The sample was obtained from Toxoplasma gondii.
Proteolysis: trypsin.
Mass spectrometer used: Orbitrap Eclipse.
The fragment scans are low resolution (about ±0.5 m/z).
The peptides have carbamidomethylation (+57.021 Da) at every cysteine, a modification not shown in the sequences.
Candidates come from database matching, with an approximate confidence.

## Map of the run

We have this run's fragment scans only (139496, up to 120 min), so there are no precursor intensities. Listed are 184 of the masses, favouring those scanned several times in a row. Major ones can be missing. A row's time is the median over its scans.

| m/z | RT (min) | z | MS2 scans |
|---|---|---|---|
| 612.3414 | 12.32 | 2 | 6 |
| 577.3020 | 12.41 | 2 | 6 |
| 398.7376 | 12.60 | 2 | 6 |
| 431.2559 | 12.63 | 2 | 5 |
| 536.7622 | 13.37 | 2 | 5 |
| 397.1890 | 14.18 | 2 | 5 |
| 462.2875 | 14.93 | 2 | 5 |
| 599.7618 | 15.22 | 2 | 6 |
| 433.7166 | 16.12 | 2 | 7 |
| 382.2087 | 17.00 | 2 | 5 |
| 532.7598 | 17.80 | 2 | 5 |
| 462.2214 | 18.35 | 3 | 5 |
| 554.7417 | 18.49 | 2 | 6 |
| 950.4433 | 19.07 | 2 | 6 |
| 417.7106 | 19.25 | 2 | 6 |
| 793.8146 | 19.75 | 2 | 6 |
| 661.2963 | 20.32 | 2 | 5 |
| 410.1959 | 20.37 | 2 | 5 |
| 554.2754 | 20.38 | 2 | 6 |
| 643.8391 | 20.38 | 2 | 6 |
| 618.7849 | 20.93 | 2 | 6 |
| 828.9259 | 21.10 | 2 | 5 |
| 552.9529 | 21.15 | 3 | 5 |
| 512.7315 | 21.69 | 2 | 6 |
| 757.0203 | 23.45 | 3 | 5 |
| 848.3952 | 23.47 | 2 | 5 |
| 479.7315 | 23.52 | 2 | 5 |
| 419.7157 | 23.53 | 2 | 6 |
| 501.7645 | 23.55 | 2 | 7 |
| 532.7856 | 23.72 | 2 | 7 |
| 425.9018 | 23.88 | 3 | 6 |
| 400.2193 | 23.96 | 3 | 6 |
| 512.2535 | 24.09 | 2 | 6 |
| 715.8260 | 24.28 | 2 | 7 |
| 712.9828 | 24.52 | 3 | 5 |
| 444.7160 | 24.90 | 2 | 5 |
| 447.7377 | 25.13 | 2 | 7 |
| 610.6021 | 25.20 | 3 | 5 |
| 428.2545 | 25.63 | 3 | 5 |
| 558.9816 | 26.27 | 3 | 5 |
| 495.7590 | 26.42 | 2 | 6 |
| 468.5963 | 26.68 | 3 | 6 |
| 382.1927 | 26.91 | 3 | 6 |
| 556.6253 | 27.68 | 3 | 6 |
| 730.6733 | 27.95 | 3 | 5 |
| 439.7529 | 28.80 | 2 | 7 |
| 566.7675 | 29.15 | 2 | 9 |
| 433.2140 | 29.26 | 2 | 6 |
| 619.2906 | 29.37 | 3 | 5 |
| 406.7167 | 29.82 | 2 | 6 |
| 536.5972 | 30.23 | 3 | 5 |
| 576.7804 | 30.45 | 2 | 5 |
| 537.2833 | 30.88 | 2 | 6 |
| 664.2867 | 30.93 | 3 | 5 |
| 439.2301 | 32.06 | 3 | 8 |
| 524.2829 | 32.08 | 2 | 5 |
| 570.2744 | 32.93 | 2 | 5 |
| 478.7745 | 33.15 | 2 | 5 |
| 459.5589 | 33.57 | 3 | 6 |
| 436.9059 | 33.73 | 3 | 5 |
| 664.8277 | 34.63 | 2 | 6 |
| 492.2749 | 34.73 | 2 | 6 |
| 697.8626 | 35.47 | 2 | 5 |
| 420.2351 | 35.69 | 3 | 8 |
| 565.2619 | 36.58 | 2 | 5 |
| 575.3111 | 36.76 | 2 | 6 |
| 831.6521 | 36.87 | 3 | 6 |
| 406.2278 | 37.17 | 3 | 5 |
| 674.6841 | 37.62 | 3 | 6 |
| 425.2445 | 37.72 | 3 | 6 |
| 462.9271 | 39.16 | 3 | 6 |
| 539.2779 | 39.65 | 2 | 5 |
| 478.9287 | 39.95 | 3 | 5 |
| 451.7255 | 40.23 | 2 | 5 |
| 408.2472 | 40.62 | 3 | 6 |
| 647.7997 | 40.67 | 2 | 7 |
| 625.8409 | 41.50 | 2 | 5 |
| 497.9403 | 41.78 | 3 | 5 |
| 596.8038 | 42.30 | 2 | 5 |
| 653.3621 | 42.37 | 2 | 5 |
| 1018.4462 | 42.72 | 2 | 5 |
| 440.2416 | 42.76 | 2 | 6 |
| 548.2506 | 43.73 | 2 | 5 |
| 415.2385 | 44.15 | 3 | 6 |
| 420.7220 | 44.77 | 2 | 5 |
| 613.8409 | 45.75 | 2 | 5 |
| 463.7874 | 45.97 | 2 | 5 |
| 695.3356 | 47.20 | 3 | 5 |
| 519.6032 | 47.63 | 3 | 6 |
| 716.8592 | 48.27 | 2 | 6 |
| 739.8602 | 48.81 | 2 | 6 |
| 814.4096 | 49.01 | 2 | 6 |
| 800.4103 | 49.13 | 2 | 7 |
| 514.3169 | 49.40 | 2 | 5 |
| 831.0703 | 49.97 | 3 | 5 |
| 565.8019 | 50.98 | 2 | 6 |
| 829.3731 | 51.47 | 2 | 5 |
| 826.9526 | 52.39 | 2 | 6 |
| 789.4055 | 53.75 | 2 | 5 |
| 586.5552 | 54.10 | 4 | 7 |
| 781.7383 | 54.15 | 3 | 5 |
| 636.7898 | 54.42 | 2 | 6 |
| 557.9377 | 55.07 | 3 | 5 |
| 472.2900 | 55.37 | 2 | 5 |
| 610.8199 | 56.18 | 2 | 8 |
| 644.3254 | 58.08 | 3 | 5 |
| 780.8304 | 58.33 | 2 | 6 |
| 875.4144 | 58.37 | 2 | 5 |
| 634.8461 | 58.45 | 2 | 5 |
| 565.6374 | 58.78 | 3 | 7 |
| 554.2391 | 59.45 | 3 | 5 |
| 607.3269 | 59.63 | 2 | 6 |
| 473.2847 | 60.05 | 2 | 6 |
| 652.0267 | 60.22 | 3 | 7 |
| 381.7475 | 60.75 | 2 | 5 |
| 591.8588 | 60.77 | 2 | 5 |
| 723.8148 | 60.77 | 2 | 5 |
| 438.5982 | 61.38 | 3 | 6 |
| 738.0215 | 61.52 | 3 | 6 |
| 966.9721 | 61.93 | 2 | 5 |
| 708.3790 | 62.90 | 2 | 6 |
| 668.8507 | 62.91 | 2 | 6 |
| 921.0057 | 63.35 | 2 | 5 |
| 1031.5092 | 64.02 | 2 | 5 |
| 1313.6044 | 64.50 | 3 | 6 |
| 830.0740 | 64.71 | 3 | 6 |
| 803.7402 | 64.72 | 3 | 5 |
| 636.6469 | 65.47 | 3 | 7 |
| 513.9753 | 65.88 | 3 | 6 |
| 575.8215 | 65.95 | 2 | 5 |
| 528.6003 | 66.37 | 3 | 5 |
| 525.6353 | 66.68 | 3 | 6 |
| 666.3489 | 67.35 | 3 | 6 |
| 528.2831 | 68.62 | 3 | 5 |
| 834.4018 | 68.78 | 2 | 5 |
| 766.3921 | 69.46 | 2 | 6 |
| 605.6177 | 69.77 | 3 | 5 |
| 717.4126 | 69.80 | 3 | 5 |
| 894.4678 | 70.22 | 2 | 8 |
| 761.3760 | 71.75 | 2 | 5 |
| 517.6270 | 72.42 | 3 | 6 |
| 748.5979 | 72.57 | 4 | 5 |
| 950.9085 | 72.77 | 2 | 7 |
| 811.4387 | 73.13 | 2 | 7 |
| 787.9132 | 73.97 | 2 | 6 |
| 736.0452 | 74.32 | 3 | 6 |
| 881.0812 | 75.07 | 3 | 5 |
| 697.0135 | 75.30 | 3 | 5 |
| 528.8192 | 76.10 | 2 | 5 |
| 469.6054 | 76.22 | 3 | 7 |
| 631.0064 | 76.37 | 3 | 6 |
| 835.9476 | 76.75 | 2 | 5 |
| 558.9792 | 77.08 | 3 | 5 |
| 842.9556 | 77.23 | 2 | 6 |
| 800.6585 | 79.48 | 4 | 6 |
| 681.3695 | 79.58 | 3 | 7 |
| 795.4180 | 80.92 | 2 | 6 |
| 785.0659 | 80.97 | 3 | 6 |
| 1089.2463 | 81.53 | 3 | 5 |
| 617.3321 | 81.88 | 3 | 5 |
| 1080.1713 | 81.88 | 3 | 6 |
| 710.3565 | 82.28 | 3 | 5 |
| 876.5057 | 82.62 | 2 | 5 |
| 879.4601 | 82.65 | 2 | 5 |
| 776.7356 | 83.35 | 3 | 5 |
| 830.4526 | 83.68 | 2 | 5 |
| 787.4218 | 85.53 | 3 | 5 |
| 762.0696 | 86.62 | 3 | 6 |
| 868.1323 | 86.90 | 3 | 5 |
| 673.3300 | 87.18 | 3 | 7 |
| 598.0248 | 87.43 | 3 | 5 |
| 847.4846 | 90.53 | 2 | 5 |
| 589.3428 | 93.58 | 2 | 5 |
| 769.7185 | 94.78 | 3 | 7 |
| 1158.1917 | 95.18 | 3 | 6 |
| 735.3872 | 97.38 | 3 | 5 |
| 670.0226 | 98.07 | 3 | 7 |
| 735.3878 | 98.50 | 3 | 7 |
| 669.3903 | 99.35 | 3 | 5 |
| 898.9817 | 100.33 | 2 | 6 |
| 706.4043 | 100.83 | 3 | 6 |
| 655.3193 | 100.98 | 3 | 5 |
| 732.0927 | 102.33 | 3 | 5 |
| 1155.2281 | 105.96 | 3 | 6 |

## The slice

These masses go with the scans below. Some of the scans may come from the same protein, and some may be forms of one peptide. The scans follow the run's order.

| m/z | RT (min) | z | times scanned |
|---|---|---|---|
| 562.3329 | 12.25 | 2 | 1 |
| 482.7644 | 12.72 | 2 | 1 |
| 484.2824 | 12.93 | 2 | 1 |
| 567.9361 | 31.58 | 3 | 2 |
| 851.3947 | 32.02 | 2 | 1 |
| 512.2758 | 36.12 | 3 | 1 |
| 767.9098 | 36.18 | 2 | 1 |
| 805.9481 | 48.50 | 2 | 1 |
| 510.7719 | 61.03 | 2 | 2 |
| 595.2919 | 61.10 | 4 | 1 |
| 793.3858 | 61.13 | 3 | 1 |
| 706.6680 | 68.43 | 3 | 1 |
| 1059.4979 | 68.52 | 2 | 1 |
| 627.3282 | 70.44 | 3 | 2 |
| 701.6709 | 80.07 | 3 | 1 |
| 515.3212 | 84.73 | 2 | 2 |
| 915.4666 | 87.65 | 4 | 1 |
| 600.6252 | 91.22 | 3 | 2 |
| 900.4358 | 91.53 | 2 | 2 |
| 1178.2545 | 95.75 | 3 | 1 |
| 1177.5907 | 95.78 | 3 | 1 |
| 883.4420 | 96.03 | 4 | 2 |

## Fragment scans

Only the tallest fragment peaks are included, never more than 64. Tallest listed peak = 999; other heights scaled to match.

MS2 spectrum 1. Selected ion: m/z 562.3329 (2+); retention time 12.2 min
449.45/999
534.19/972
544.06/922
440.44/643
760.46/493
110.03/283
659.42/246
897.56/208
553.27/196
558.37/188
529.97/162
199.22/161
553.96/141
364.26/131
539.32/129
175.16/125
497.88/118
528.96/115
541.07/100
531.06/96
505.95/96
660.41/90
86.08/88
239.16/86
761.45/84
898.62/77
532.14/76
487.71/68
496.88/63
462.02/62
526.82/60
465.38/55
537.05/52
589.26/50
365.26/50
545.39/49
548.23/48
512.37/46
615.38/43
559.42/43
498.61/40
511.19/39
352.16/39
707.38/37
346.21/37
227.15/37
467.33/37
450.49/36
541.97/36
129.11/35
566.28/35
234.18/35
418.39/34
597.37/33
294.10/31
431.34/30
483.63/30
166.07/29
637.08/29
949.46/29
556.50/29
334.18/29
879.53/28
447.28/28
Interpretation: IIHTTPTGKR, very high
Source protein: PH domain-containing protein (TGME49_202120, S8GEJ5)
Assignments:
110.03 imm H
175.16 y1
199.22 a2
227.15 b2
346.21 b3-H2O
364.26 b3
440.44 y8-H2O++
447.28 b4-H2O
449.45 y8++
465.38 b4
505.95 y9++
553.27 parent-H2O++
558.37 y5
559.42 y5 13C
566.28 b5
659.42 y6
660.41 y6 13C
760.46 y7
761.45 y7 13C
879.53 y8-H2O
897.56 y8
898.62 y8 13C
949.46 b9

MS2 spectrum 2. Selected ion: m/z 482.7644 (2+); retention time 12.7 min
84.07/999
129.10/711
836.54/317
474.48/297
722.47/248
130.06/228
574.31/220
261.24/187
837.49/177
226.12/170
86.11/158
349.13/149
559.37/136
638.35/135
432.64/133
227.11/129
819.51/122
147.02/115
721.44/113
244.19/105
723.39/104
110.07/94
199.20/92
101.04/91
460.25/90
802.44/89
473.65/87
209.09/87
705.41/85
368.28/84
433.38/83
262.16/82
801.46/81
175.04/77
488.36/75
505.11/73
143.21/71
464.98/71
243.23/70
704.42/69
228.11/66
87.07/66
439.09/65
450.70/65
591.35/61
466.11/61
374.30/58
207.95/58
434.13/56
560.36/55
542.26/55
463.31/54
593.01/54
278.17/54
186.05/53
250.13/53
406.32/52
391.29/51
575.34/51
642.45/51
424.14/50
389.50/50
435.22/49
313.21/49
Interpretation: KNYANLNK, very high
Source protein: PH domain-containing protein (TGME49_202120, S8GEJ5)
Assignments:
86.11 imm L/I
129.10 y1-H2O
226.12 b2-NH3
244.19 y2-NH3
261.24 y2
374.30 y3
406.32 b3
460.25 b4-NH3
488.36 y4
559.37 y5
560.36 y5 13C
574.31 b5-NH3
575.34 b5-NH3 13C
591.35 b5
704.42 b6
705.41 y6-NH3
722.47 y6
723.39 y6 13C
801.46 b7-NH3
819.51 y7-NH3
836.54 y7
837.49 y7 13C

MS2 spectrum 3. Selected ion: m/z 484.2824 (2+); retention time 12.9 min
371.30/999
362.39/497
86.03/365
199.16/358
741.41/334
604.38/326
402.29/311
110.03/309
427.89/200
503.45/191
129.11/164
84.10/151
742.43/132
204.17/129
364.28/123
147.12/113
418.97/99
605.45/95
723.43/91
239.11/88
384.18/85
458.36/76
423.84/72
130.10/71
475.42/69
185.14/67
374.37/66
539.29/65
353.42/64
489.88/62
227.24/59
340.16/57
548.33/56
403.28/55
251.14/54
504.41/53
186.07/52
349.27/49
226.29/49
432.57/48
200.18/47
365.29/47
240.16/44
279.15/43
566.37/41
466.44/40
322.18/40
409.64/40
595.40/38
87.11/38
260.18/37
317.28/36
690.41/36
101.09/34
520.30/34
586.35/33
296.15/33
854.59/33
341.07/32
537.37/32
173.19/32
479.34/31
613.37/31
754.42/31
Compared with scan 1, this peptide measures about 156.10 Da lighter. The peaks in common include scan 1's b2, b3 and b5. Shifted by that mass, divided by the ion's charge: scan 1's y5 to 402.29 (y4 here), y6 to 503.45 (y5 here), y7 to 604.38 (y6 here), y8 to 741.41 (y7 here), y8++ to 371.30 (y7++ here).
Interpretation: IIHTTPTGK, very high
Source protein: PH domain-containing protein (TGME49_202120, S8GEJ5)
Assignments:
110.03 imm H
129.11 y1-H2O
147.12 y1
199.16 a2
204.17 y2
227.24 b2
362.39 y7-H2O++
364.28 b3
371.30 y7++
384.18 y4-H2O
402.29 y4
403.28 y4 13C
418.97 y8-H2O++
427.89 y8++
503.45 y5
504.41 y5 13C
548.33 b5-H2O
566.37 b5
586.35 y6-H2O
604.38 y6
605.45 y6 13C
723.43 y7-H2O
741.41 y7
742.43 y7 13C
854.59 y8

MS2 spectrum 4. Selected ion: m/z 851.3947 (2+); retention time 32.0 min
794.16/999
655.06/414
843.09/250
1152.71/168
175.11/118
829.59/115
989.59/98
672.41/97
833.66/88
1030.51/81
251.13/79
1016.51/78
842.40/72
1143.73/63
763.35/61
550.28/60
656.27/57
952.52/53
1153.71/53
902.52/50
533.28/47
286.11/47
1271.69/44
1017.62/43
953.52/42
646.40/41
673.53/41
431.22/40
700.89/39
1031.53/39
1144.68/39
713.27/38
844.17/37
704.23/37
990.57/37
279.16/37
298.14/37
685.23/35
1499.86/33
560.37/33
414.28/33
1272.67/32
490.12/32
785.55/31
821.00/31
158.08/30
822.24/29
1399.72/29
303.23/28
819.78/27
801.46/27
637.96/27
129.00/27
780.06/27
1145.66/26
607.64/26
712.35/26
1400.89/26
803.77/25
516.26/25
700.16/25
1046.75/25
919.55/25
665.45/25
Interpretation: DYDRYSTELQQQR, very high
Source protein: PH domain-containing protein (TGME49_202120, S8GEJ5)
Assignments:
158.08 y1-NH3
175.11 y1
251.13 a2
279.16 b2
303.23 y2
414.28 y3-NH3
431.22 y3
533.28 b4-NH3
550.28 b4
655.06 y10++
672.41 y5
673.53 y5 13C
713.27 b5
794.16 y12++
801.46 y6
902.52 y7
989.59 y8
990.57 y8 13C
1030.51 b8
1031.53 b8 13C
1152.71 y9
1153.71 y9 13C
1271.69 b10
1272.67 b10 13C
1399.72 b11
1400.89 b11 13C

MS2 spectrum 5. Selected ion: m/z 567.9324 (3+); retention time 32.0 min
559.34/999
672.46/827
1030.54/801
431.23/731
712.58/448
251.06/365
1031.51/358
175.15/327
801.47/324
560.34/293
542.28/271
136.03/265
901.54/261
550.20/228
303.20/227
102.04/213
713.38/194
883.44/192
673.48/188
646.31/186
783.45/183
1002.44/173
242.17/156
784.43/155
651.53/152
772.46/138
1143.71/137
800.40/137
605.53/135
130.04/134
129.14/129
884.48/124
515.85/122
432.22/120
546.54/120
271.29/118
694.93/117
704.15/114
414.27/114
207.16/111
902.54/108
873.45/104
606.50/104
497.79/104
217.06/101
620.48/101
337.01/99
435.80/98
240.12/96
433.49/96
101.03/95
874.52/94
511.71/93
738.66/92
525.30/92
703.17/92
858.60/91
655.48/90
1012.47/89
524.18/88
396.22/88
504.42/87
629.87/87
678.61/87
Same neutral mass as scan 4, at another charge and at about the same time. The peaks in common include scan 4's b4, b8, y1, y2, y3, y5 and y6.
Interpretation: DYDRYSTELQQQR, very high
Source protein: PH domain-containing protein (TGME49_202120, S8GEJ5)
Assignments:
136.03 imm Y
175.15 y1
251.06 a2
303.20 y2
414.27 y3-NH3
431.23 y3
432.22 y3 13C
515.85 b8++
542.28 y4-NH3
550.20 b4
559.34 y4
560.34 y4 13C
672.46 y5
673.48 y5 13C
712.58 y11++
800.40 b6
801.47 y6
883.44 b7-H2O
884.48 b7-H2O 13C
901.54 b7
1012.47 b8-H2O
1030.54 b8
1031.51 b8 13C

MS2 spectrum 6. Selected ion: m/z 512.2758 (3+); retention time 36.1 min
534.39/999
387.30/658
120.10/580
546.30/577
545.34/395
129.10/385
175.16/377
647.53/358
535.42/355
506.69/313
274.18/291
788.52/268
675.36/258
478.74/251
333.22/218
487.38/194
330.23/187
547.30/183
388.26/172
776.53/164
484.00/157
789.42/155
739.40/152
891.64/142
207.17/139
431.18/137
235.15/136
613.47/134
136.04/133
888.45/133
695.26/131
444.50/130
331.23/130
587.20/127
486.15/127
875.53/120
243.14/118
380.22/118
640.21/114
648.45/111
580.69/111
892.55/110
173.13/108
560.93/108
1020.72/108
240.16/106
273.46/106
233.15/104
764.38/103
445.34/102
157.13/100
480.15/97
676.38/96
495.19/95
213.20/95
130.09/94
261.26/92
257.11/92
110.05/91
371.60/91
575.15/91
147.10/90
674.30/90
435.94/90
Interpretation: KEEKEDELFIVR, very high
Source protein: PH domain-containing protein (TGME49_202120, S8GEJ5)
Assignments:
120.10 imm F
157.13 y1-H2O
175.16 y1
240.16 b2-H2O
274.18 y2
387.30 y3
388.26 y3 13C
487.38 a4
506.69 parent-H2O+++
534.39 y4
535.42 y4 13C
575.15 y9++ or b9++
647.53 y5
648.45 y5 13C
776.53 y6
888.45 b7
891.64 y7
1020.72 y8

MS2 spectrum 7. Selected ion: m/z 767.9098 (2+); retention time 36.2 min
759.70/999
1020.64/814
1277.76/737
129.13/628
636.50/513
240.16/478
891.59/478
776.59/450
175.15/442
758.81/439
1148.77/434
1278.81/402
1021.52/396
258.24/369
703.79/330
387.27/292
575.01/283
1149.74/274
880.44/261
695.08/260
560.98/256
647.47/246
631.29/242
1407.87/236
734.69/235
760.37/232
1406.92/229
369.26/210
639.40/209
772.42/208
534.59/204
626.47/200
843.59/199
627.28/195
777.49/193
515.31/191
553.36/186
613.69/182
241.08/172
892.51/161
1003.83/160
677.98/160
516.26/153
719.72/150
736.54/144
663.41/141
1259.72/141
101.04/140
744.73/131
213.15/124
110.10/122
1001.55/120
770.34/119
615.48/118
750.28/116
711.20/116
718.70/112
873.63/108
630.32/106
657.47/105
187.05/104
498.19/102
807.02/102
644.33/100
The same neutral mass as scan 6, at another charge and at about the same time. Recurring here: that scan's y1, y5, y6, y7 and y8.
Interpretation: KEEKEDELFIVR, very high
Source protein: PH domain-containing protein (TGME49_202120, S8GEJ5)
Assignments:
175.15 y1
240.16 b2-H2O
258.24 b2
369.26 b3-H2O
387.27 b3 or y3
515.31 b4
575.01 y9++ or b9++
626.47 b5-H2O
639.40 y10++
644.33 b5
647.47 y5
695.08 y11-H2O++
703.79 y11++
758.81 parent-H2O++
776.59 y6
777.49 y6 13C
891.59 y7
892.51 y7 13C
1001.55 b8
1020.64 y8
1021.52 y8 13C
1148.77 y9
1149.74 y9 13C
1259.72 y10-H2O
1277.76 y10
1278.81 y10 13C
1406.92 y11
1407.87 y11 13C

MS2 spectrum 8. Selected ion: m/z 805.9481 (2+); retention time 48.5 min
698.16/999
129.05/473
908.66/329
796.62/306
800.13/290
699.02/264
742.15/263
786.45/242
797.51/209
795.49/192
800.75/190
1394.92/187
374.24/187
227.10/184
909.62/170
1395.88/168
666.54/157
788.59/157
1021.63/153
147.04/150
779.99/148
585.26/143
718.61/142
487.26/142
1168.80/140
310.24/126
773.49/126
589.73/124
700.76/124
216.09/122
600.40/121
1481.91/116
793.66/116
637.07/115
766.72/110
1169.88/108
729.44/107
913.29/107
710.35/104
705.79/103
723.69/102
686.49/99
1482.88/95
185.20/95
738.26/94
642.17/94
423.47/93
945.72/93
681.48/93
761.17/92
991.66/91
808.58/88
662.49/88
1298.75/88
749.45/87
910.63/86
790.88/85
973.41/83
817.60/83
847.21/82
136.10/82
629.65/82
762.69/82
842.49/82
Interpretation: KSPEFIIEKDLYK as its M+1 isotope, very high
Source protein: PH domain-containing protein (TGME49_202120, S8GEJ5)
Assignments:
136.10 imm Y
310.24 y2
423.47 y3
666.54 y5
698.16 y11++
795.49 y6
796.62 parent-H2O++
908.66 y7
909.62 y7 13C
1021.63 y8
1168.80 y9
1169.88 y9 13C
1394.92 y11
1395.88 y11 13C
1481.91 y12
1482.88 y12 13C

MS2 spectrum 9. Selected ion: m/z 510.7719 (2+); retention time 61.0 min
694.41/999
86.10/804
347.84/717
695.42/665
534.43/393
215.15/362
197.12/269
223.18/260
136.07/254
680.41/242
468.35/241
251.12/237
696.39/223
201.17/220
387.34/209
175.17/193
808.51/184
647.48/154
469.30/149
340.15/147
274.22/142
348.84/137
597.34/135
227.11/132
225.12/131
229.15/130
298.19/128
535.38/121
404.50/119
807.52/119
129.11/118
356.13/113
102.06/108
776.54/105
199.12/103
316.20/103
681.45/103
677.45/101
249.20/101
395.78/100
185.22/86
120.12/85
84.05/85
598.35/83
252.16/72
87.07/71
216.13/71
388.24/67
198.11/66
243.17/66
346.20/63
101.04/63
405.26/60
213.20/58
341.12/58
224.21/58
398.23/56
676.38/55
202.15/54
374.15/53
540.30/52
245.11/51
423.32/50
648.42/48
Against scan 7, the neutral mass is about 514.28 Da lighter. The peaks in common include that scan's y1, y5 and y6.
Interpretation: EDELFIVR, high
Source protein: PH domain-containing protein (TGME49_202120, S8GEJ5)
Assignments:
86.10 imm L/I
102.06 a1
120.12 imm F
175.17 y1
227.11 b2-H2O
245.11 b2
274.22 y2
346.20 a3
356.13 b3-H2O
374.15 b3
387.34 y3
388.24 y3 13C
534.43 y4
535.38 y4 13C
647.48 y5
648.42 y5 13C
776.54 y6

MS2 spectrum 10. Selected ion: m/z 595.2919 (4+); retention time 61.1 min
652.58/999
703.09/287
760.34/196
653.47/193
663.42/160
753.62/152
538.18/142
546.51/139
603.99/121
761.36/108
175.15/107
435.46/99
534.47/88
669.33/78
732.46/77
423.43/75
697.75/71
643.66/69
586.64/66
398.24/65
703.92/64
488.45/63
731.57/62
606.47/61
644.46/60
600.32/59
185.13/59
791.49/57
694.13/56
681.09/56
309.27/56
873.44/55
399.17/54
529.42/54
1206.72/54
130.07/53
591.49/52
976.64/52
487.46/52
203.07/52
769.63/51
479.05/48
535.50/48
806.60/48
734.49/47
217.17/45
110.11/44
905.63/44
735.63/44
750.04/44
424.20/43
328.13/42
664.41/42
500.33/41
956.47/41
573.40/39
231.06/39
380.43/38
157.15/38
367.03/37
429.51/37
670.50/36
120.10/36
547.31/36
Interpretation: LFHSDCITTPDDANKEFVIR, very high
Source protein: PH domain-containing protein (TGME49_202120, S8GEJ5)
Assignments:
110.11 imm H
120.10 imm F
157.15 y1-H2O
175.15 y1
398.24 b3
435.46 y11+++
534.47 y4
538.18 b9++
546.51 y9++
600.32 b5
603.99 y10++
652.58 y11++
663.42 y5
664.41 y5 13C
703.09 y12++
753.62 y13++
760.34 b6
761.36 b6 13C
791.49 y6
873.44 b7
905.63 y7
956.47 b8-H2O
976.64 y8
1206.72 y10

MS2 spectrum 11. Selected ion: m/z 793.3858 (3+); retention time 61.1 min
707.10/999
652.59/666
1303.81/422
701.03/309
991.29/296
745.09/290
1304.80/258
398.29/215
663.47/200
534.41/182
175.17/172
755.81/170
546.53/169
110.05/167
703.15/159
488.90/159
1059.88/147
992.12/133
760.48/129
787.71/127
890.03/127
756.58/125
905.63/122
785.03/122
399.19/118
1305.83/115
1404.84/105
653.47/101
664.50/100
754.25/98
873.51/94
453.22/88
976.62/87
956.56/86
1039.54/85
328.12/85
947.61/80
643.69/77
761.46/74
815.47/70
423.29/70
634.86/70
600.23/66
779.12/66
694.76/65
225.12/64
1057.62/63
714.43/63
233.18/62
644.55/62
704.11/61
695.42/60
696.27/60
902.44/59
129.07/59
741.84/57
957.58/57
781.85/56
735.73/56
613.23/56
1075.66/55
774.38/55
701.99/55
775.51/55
Same neutral mass as scan 10, at another charge and at about the same time. Shared peaks include that scan's y1, y4, y5, y7, y8, y9++, y11++ and y12++.
Interpretation: LFHSDCITTPDDANKEFVIR, very high
Source protein: PH domain-containing protein (TGME49_202120, S8GEJ5)
Assignments:
110.05 imm H
175.17 y1
233.18 a2
398.29 b3
488.90 y8++
534.41 y4
546.53 y9++
600.23 b5
652.59 y11++
663.47 y5
664.50 y5 13C
703.15 y12++
707.10 y18+++
755.81 y19+++
760.48 b6
761.46 b6 13C
787.71 parent-H2O+++
873.51 b7
890.03 y15++
905.63 y7
947.61 y16++
956.56 b8-H2O
957.58 b8-H2O 13C
976.62 y8
991.29 y17++
1057.62 b9-H2O
1059.88 y18++
1075.66 b9
1303.81 y11
1304.80 y11 13C
1404.84 y12

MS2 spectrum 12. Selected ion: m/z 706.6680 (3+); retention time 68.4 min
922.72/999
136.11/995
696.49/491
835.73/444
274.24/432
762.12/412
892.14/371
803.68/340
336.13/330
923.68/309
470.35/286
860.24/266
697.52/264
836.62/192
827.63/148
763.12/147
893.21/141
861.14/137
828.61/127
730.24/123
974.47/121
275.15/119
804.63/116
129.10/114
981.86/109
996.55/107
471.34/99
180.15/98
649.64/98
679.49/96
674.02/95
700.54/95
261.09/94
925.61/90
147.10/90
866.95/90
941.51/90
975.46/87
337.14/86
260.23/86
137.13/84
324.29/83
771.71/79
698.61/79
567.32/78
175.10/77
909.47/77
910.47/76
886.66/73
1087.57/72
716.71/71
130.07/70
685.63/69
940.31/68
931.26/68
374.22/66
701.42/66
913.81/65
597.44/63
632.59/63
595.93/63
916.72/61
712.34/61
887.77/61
Interpretation: DGYLM(ox)LM(ox)EHANDPEPLLK, very high
Source protein: PH domain-containing protein (TGME49_202120, S8GEJ5)
Assignments:
129.10 y1-H2O
136.11 imm Y
147.10 y1
260.23 y2
336.13 b3
470.35 y4
471.34 y4 13C
567.32 y10++
597.44 b10++
649.64 y16+++
679.49 y6-NH3
696.49 y6
697.52 y6 13C
762.12 y13++
835.73 y14++
892.14 y15++
925.61 y8
996.55 y9

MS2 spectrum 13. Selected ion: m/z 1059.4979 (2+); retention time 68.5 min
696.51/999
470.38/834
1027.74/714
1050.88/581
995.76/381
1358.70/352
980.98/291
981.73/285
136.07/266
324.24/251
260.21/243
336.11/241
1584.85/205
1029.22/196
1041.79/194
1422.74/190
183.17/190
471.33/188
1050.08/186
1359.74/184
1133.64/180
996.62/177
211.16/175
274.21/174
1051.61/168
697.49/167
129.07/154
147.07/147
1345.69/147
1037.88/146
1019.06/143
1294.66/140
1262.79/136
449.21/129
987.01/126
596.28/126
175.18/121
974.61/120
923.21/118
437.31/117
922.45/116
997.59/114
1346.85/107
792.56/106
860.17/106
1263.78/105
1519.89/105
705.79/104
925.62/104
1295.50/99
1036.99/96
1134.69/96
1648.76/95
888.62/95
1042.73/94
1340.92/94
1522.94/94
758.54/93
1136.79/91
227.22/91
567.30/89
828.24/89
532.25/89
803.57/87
Same neutral mass as scan 12, at another charge and at about the same time. Shared peaks include that scan's b3, y1, y2, y4, y6, y8, y9 and y10++.
Interpretation: DGYLM(ox)LM(ox)EHANDPEPLLK, very high
Source protein: PH domain-containing protein (TGME49_202120, S8GEJ5)
Assignments:
129.07 y1-H2O
136.07 imm Y
147.07 y1
260.21 y2
336.11 b3
449.21 b4
470.38 y4
471.33 y4 13C
567.30 y10++
596.28 b5
696.51 y6
697.49 y6 13C
925.62 y8
996.62 y9
997.59 y9 13C
1050.88 parent-H2O++
1133.64 y10
1134.69 y10 13C
1262.79 y11
1263.78 y11 13C
1422.74 b12
1522.94 y13
1648.76 b14

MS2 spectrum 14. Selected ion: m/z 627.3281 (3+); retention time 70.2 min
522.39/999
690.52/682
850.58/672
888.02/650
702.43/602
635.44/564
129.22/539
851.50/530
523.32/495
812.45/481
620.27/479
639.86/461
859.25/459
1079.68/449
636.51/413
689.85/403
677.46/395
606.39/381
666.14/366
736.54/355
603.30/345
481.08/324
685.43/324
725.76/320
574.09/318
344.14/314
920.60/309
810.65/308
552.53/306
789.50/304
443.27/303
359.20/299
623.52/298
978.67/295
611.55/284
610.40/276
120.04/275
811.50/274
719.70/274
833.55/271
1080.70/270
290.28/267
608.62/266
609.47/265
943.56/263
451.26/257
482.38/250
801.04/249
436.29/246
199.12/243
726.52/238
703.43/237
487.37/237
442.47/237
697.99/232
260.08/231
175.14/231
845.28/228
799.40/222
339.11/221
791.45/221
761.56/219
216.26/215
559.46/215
Interpretation: TNQVCVVTQNTLALYR, very high
Source protein: PH domain-containing protein (TGME49_202120, S8GEJ5)
Assignments:
175.14 y1
199.12 b2-NH3
216.26 b2
344.14 b3
443.27 b4
451.26 y3
522.39 y4
603.30 b5
623.52 b11++
635.44 y5
639.86 y11++
702.43 b6
703.43 b6 13C
719.70 y12++
736.54 y6
850.58 y7
978.67 y8
1079.68 y9
1080.70 y9 13C

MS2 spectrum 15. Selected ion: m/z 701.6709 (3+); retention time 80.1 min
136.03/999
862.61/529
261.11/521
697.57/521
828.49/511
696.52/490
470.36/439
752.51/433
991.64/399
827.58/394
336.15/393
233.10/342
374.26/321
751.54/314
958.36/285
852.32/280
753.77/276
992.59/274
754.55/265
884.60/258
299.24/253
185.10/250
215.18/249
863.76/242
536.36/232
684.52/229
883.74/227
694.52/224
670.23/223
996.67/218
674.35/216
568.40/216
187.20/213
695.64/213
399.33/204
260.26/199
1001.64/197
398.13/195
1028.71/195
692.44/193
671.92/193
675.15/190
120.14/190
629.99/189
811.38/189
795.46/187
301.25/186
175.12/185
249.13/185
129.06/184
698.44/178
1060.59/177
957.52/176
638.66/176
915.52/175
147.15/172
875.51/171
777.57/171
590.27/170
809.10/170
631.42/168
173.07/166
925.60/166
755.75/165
Interpretation: DGYLM(ox)LMEHANDPEPLLK as its M+1 isotope, high; DGYLMLM(ox)EHANDPEPLLK as its M+1 isotope, very low
Too few site-determining ions to place the modification firmly.
Source protein: PH domain-containing protein (TGME49_202120, S8GEJ5)
Assignments (best match):
129.06 y1-H2O
136.03 imm Y
147.15 y1
173.07 b2
187.20 y3++
260.26 y2
336.15 b3
470.36 y4
696.52 y6
697.57 y12++
752.51 b13++
753.77 y13++
811.38 y7
827.58 y14++
925.60 y8
996.67 y9

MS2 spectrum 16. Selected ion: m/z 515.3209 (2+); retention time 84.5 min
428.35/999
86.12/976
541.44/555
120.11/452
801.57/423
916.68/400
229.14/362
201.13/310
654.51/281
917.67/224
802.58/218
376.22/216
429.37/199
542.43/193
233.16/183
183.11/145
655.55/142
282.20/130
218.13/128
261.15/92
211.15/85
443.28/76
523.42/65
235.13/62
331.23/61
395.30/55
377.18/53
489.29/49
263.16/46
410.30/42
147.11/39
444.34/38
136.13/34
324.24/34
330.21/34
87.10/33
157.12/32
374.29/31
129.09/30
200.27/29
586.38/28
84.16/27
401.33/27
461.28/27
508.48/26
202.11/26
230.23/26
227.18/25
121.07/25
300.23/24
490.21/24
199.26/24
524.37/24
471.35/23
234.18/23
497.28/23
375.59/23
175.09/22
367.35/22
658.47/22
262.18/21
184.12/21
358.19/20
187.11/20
Interpretation: IDFILPLAK, very high
Source protein: PH domain-containing protein (TGME49_202120, S8GEJ5)
Assignments:
120.11 imm F
129.09 y1-H2O
147.11 y1
200.27 y2-H2O
201.13 a2
211.15 b2-H2O
218.13 y2
229.14 b2
331.23 y3
358.19 b3-H2O
376.22 b3
377.18 b3 13C
401.33 y7++
410.30 y4-H2O
428.35 y4
429.37 y4 13C
461.28 a4
471.35 b4-H2O
489.29 b4
523.42 y5-H2O
541.44 y5
542.43 y5 13C
654.51 y6
655.55 y6 13C
801.57 y7
802.58 y7 13C
916.68 y8
917.67 y8 13C

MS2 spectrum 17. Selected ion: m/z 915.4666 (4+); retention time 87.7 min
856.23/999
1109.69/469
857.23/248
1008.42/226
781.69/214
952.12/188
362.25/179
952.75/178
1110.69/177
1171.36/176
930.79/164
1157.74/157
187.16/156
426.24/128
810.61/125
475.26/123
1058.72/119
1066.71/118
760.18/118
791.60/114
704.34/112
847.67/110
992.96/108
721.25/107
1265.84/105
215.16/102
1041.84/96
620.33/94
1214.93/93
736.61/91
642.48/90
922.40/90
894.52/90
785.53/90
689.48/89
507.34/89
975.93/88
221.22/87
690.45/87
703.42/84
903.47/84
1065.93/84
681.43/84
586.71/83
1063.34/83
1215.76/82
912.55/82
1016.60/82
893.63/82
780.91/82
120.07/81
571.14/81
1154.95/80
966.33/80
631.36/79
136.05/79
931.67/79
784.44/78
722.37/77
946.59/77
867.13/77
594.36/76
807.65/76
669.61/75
Interpretation: TIFLYPAPQAESPIM(ox)CIPAADAQVQYVVEHRK, very high
Source protein: PH domain-containing protein (TGME49_202120, S8GEJ5)
Assignments:
120.07 imm F
136.05 imm Y
187.16 a2
215.16 b2
362.25 b3
475.26 b4
620.33 b5-H2O
736.61 y12++
807.65 y14++
856.23 y15++
912.55 y16++ or y7-H2O
930.79 y7
931.67 y7 13C
952.12 y25+++
992.96 y17++
1058.72 y8
1157.74 y9
1171.36 y20++
1214.93 y21++

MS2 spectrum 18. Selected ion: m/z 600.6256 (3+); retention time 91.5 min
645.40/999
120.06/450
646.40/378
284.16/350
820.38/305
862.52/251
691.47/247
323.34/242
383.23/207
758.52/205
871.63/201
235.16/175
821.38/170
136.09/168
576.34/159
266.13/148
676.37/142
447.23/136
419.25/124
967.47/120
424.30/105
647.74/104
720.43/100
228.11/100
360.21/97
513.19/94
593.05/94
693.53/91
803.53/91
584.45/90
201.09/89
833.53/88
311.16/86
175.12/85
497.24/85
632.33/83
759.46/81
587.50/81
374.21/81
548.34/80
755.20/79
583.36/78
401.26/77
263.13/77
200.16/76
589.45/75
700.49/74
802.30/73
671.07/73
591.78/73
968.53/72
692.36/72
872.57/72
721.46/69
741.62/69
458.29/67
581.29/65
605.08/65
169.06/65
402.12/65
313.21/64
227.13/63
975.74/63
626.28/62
Interpretation: YVFPVNLFEDESGQR, very high
Source protein: PH domain-containing protein (TGME49_202120, S8GEJ5)
Assignments:
120.06 imm F
136.09 imm Y
175.12 y1
235.16 a2
263.13 b2
360.21 y3
447.23 y4
576.34 y5
647.74 y11++
691.47 y6
692.36 y6 13C
720.43 b6
820.38 y7
821.38 y7 13C
833.53 b7
967.47 y8
968.53 y8 13C

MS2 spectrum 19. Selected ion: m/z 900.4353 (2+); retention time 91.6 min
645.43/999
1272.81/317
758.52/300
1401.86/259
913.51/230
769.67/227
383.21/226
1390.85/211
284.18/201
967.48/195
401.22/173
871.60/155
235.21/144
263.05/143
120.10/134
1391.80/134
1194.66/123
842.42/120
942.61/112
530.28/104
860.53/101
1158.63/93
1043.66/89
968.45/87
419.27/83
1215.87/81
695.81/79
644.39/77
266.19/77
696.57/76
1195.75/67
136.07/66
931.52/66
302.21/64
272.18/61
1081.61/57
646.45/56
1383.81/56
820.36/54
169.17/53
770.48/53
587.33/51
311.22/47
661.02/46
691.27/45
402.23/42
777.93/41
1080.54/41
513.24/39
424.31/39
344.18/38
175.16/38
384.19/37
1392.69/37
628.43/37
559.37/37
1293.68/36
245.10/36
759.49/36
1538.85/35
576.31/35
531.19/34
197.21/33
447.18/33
Same neutral mass as scan 18, in a different charge state and at about the same time. Recurring here: scan 18's b2, y1, y4, y5, y6, y7 and y8.
Interpretation: YVFPVNLFEDESGQR, very high
Source protein: PH domain-containing protein (TGME49_202120, S8GEJ5)
Assignments:
120.10 imm F
175.16 y1
235.21 a2
245.10 b2-H2O
263.05 b2
447.18 y4
559.37 y5-NH3
576.31 y5
691.27 y6
769.67 y13++
820.36 y7
967.48 y8
968.45 y8 13C
1080.54 y9
1081.61 a9
1194.66 y10
1195.75 y10 13C
1293.68 y11
1390.85 y12
1391.80 y12 13C

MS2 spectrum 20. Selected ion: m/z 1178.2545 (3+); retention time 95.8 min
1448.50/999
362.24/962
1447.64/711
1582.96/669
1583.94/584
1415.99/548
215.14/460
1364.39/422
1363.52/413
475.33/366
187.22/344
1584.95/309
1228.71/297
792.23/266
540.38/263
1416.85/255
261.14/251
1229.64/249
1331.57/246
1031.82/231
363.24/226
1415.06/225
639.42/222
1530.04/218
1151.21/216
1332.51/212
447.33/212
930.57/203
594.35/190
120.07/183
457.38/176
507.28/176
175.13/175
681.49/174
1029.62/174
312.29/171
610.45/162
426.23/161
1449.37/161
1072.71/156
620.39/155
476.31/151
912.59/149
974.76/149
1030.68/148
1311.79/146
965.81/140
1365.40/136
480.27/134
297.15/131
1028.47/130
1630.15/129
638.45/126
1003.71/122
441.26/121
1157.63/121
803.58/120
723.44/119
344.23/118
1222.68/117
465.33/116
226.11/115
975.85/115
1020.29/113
Interpretation: TIFLYPAPQAESPIM(ox)CIPAADAQVQYVVEHR as its M+2 isotope, high
Source protein: PH domain-containing protein (TGME49_202120, S8GEJ5)
Assignments:
120.07 imm F
175.13 y1
187.22 a2
215.14 b2
312.29 y2
344.23 b3-H2O
362.24 b3
363.24 b3 13C
441.26 y3
447.33 a4
457.38 b4-H2O
475.33 b4
476.31 b4 13C
540.38 y4
610.45 a5
620.39 b5-H2O
638.45 b5
639.42 y5
792.23 y14++
912.59 y7-H2O
930.57 y7
1003.71 a9
1029.62 y8
1031.82 b9
1157.63 y9
1228.71 y10
1229.64 y10 13C
1363.52 y24++
1415.99 b13
1416.85 b13 13C
1447.64 y26++
1582.96 y14
1583.94 y14 13C

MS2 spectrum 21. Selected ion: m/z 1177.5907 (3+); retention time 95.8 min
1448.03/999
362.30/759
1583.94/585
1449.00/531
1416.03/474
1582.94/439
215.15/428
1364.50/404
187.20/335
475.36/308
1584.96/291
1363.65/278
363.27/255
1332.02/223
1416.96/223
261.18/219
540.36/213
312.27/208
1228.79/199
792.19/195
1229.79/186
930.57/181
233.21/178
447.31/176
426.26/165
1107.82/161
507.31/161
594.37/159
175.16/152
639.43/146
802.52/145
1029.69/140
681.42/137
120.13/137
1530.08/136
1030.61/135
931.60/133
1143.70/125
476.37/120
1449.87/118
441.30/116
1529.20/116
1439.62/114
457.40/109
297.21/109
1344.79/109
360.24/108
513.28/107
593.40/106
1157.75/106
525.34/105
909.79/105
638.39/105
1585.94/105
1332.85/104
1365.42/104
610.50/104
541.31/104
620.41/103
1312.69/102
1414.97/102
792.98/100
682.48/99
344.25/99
Relative to scan 17, the neutral mass is about 128.09 Da lighter. Recurring here: that scan's b2, b3 and b4. Moved by the same mass, divided by the ion's charge: scan 17's y7 to 802.52 (y6 here), y8 to 930.57 (y7 here), y9 to 1029.69 (y8 here), y15++ to 792.19 (y14++ here).
Interpretation: TIFLYPAPQAESPIM(ox)CIPAADAQVQYVVEHR, very high
Source protein: PH domain-containing protein (TGME49_202120, S8GEJ5)
Assignments:
120.13 imm F
175.16 y1
187.20 a2
215.15 b2
312.27 y2
344.25 b3-H2O
362.30 b3
363.27 b3 13C
441.30 y3
457.40 b4-H2O
475.36 b4
476.37 b4 13C
540.36 y4
620.41 b5-H2O
638.39 b5
639.43 y5
792.19 y14++
802.52 y6
930.57 y7
931.60 y7 13C
1029.69 y8
1157.75 y9
1228.79 y10
1229.79 y10 13C
1363.65 y24++
1529.20 y27++
1582.94 y14

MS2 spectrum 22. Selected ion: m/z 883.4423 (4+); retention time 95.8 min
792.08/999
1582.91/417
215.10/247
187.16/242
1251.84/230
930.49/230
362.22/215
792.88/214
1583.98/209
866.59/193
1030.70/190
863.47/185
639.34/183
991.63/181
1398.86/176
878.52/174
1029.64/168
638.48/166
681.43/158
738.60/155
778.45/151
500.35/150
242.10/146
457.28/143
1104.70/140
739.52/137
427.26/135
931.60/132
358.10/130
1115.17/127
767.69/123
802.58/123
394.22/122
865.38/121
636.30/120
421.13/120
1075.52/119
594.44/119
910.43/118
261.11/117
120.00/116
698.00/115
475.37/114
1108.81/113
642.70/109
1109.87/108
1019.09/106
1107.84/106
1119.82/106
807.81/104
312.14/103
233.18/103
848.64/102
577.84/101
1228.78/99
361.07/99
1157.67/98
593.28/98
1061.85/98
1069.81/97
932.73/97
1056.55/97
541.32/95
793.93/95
The same neutral mass as scan 21, at another charge and at about the same time. The peaks in common include that scan's y2, y5, y7, y8, y9, y10, y14 and y14++.
Interpretation: TIFLYPAPQAESPIM(ox)CIPAADAQVQYVVEHR, very high
Source protein: PH domain-containing protein (TGME49_202120, S8GEJ5)
Assignments:
120.00 imm F
187.16 a2
215.10 b2
312.14 y2
362.22 b3
457.28 b4-H2O
475.37 b4
638.48 b5
639.34 y5
738.60 y19+++
767.69 y20+++
778.45 a7
792.08 y14++
848.64 y15++
930.49 y7
931.60 y7 13C
1029.64 y8
1157.67 y9
1228.78 y10
1251.84 b23++
1398.86 y25++
1582.91 y14
1583.98 y14 13C

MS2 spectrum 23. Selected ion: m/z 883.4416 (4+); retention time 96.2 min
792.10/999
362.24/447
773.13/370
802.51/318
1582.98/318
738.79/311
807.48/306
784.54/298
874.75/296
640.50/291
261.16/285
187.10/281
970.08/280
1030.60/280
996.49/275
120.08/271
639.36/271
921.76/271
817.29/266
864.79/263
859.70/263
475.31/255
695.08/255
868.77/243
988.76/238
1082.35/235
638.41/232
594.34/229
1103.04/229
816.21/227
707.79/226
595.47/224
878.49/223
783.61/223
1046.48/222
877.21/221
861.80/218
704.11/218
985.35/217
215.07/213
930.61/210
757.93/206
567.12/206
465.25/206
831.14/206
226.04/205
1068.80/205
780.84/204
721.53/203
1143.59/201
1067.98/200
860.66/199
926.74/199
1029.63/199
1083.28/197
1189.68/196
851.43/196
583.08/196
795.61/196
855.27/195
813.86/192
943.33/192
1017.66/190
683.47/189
The same precursor as scan 22 and at about the same time. The peaks in common include scan 22's b4, b5, y5, y7, y8, y14, y14++ and y19+++.
Interpretation: TIFLYPAPQAESPIM(ox)CIPAADAQVQYVVEHR, high
Source protein: PH domain-containing protein (TGME49_202120, S8GEJ5)
Assignments:
120.08 imm F
187.10 a2
215.07 b2
362.24 b3
475.31 b4
638.41 b5
639.36 y5
738.79 y19+++
792.10 y14++
802.51 y6
930.61 y7
1029.63 y8
1582.98 y14

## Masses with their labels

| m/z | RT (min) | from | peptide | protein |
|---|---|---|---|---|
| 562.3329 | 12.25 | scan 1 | IIHTTPTGKR | PH domain-containing protein (S8GEJ5) |
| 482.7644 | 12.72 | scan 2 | KNYANLNK | PH domain-containing protein (S8GEJ5) |
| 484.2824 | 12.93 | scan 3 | IIHTTPTGK | PH domain-containing protein (S8GEJ5) |
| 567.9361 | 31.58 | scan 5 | DYDRYSTELQQQR | PH domain-containing protein (S8GEJ5) |
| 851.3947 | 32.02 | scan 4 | DYDRYSTELQQQR | PH domain-containing protein (S8GEJ5) |
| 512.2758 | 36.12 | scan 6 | KEEKEDELFIVR | PH domain-containing protein (S8GEJ5) |
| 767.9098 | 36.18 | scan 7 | KEEKEDELFIVR | PH domain-containing protein (S8GEJ5) |
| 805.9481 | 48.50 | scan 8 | KSPEFIIEKDLYK as its M+1 isotope | PH domain-containing protein (S8GEJ5) |
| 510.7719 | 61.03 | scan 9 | EDELFIVR | PH domain-containing protein (S8GEJ5) |
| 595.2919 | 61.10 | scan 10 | LFHSDCITTPDDANKEFVIR | PH domain-containing protein (S8GEJ5) |
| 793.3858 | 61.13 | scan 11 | LFHSDCITTPDDANKEFVIR | PH domain-containing protein (S8GEJ5) |
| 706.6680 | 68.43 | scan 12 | DGYLM(ox)LM(ox)EHANDPEPLLK | PH domain-containing protein (S8GEJ5) |
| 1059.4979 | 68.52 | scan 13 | DGYLM(ox)LM(ox)EHANDPEPLLK | PH domain-containing protein (S8GEJ5) |
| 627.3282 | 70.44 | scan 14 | TNQVCVVTQNTLALYR | PH domain-containing protein (S8GEJ5) |
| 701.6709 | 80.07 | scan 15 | DGYLM(ox)LMEHANDPEPLLK as its M+1 isotope (site uncertain) | PH domain-containing protein (S8GEJ5) |
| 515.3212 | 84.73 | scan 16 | IDFILPLAK | PH domain-containing protein (S8GEJ5) |
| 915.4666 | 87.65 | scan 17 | TIFLYPAPQAESPIM(ox)CIPAADAQVQYVVEHRK | PH domain-containing protein (S8GEJ5) |
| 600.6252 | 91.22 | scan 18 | YVFPVNLFEDESGQR | PH domain-containing protein (S8GEJ5) |
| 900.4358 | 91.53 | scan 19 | YVFPVNLFEDESGQR | PH domain-containing protein (S8GEJ5) |
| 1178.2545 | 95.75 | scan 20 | TIFLYPAPQAESPIM(ox)CIPAADAQVQYVVEHR as its M+2 isotope | PH domain-containing protein (S8GEJ5) |
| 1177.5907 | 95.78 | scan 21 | TIFLYPAPQAESPIM(ox)CIPAADAQVQYVVEHR | PH domain-containing protein (S8GEJ5) |
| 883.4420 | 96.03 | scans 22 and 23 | TIFLYPAPQAESPIM(ox)CIPAADAQVQYVVEHR | PH domain-containing protein (S8GEJ5) |

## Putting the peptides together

- Scans 1, 2, 3, 4, 5, 6, 7, 8, 9, 10, 11, 12, 13, 14, 15, 16, 17, 18, 19, 20, 21, 22 and 23: 14 peptides of PH domain-containing protein (TGME49_202120, S8GEJ5). These scans cover residues 875-924, 968-983, 1014-1023, 1061-1083, 1093-1124, 1139-1160 and 1193-1205 of its 1322 residues.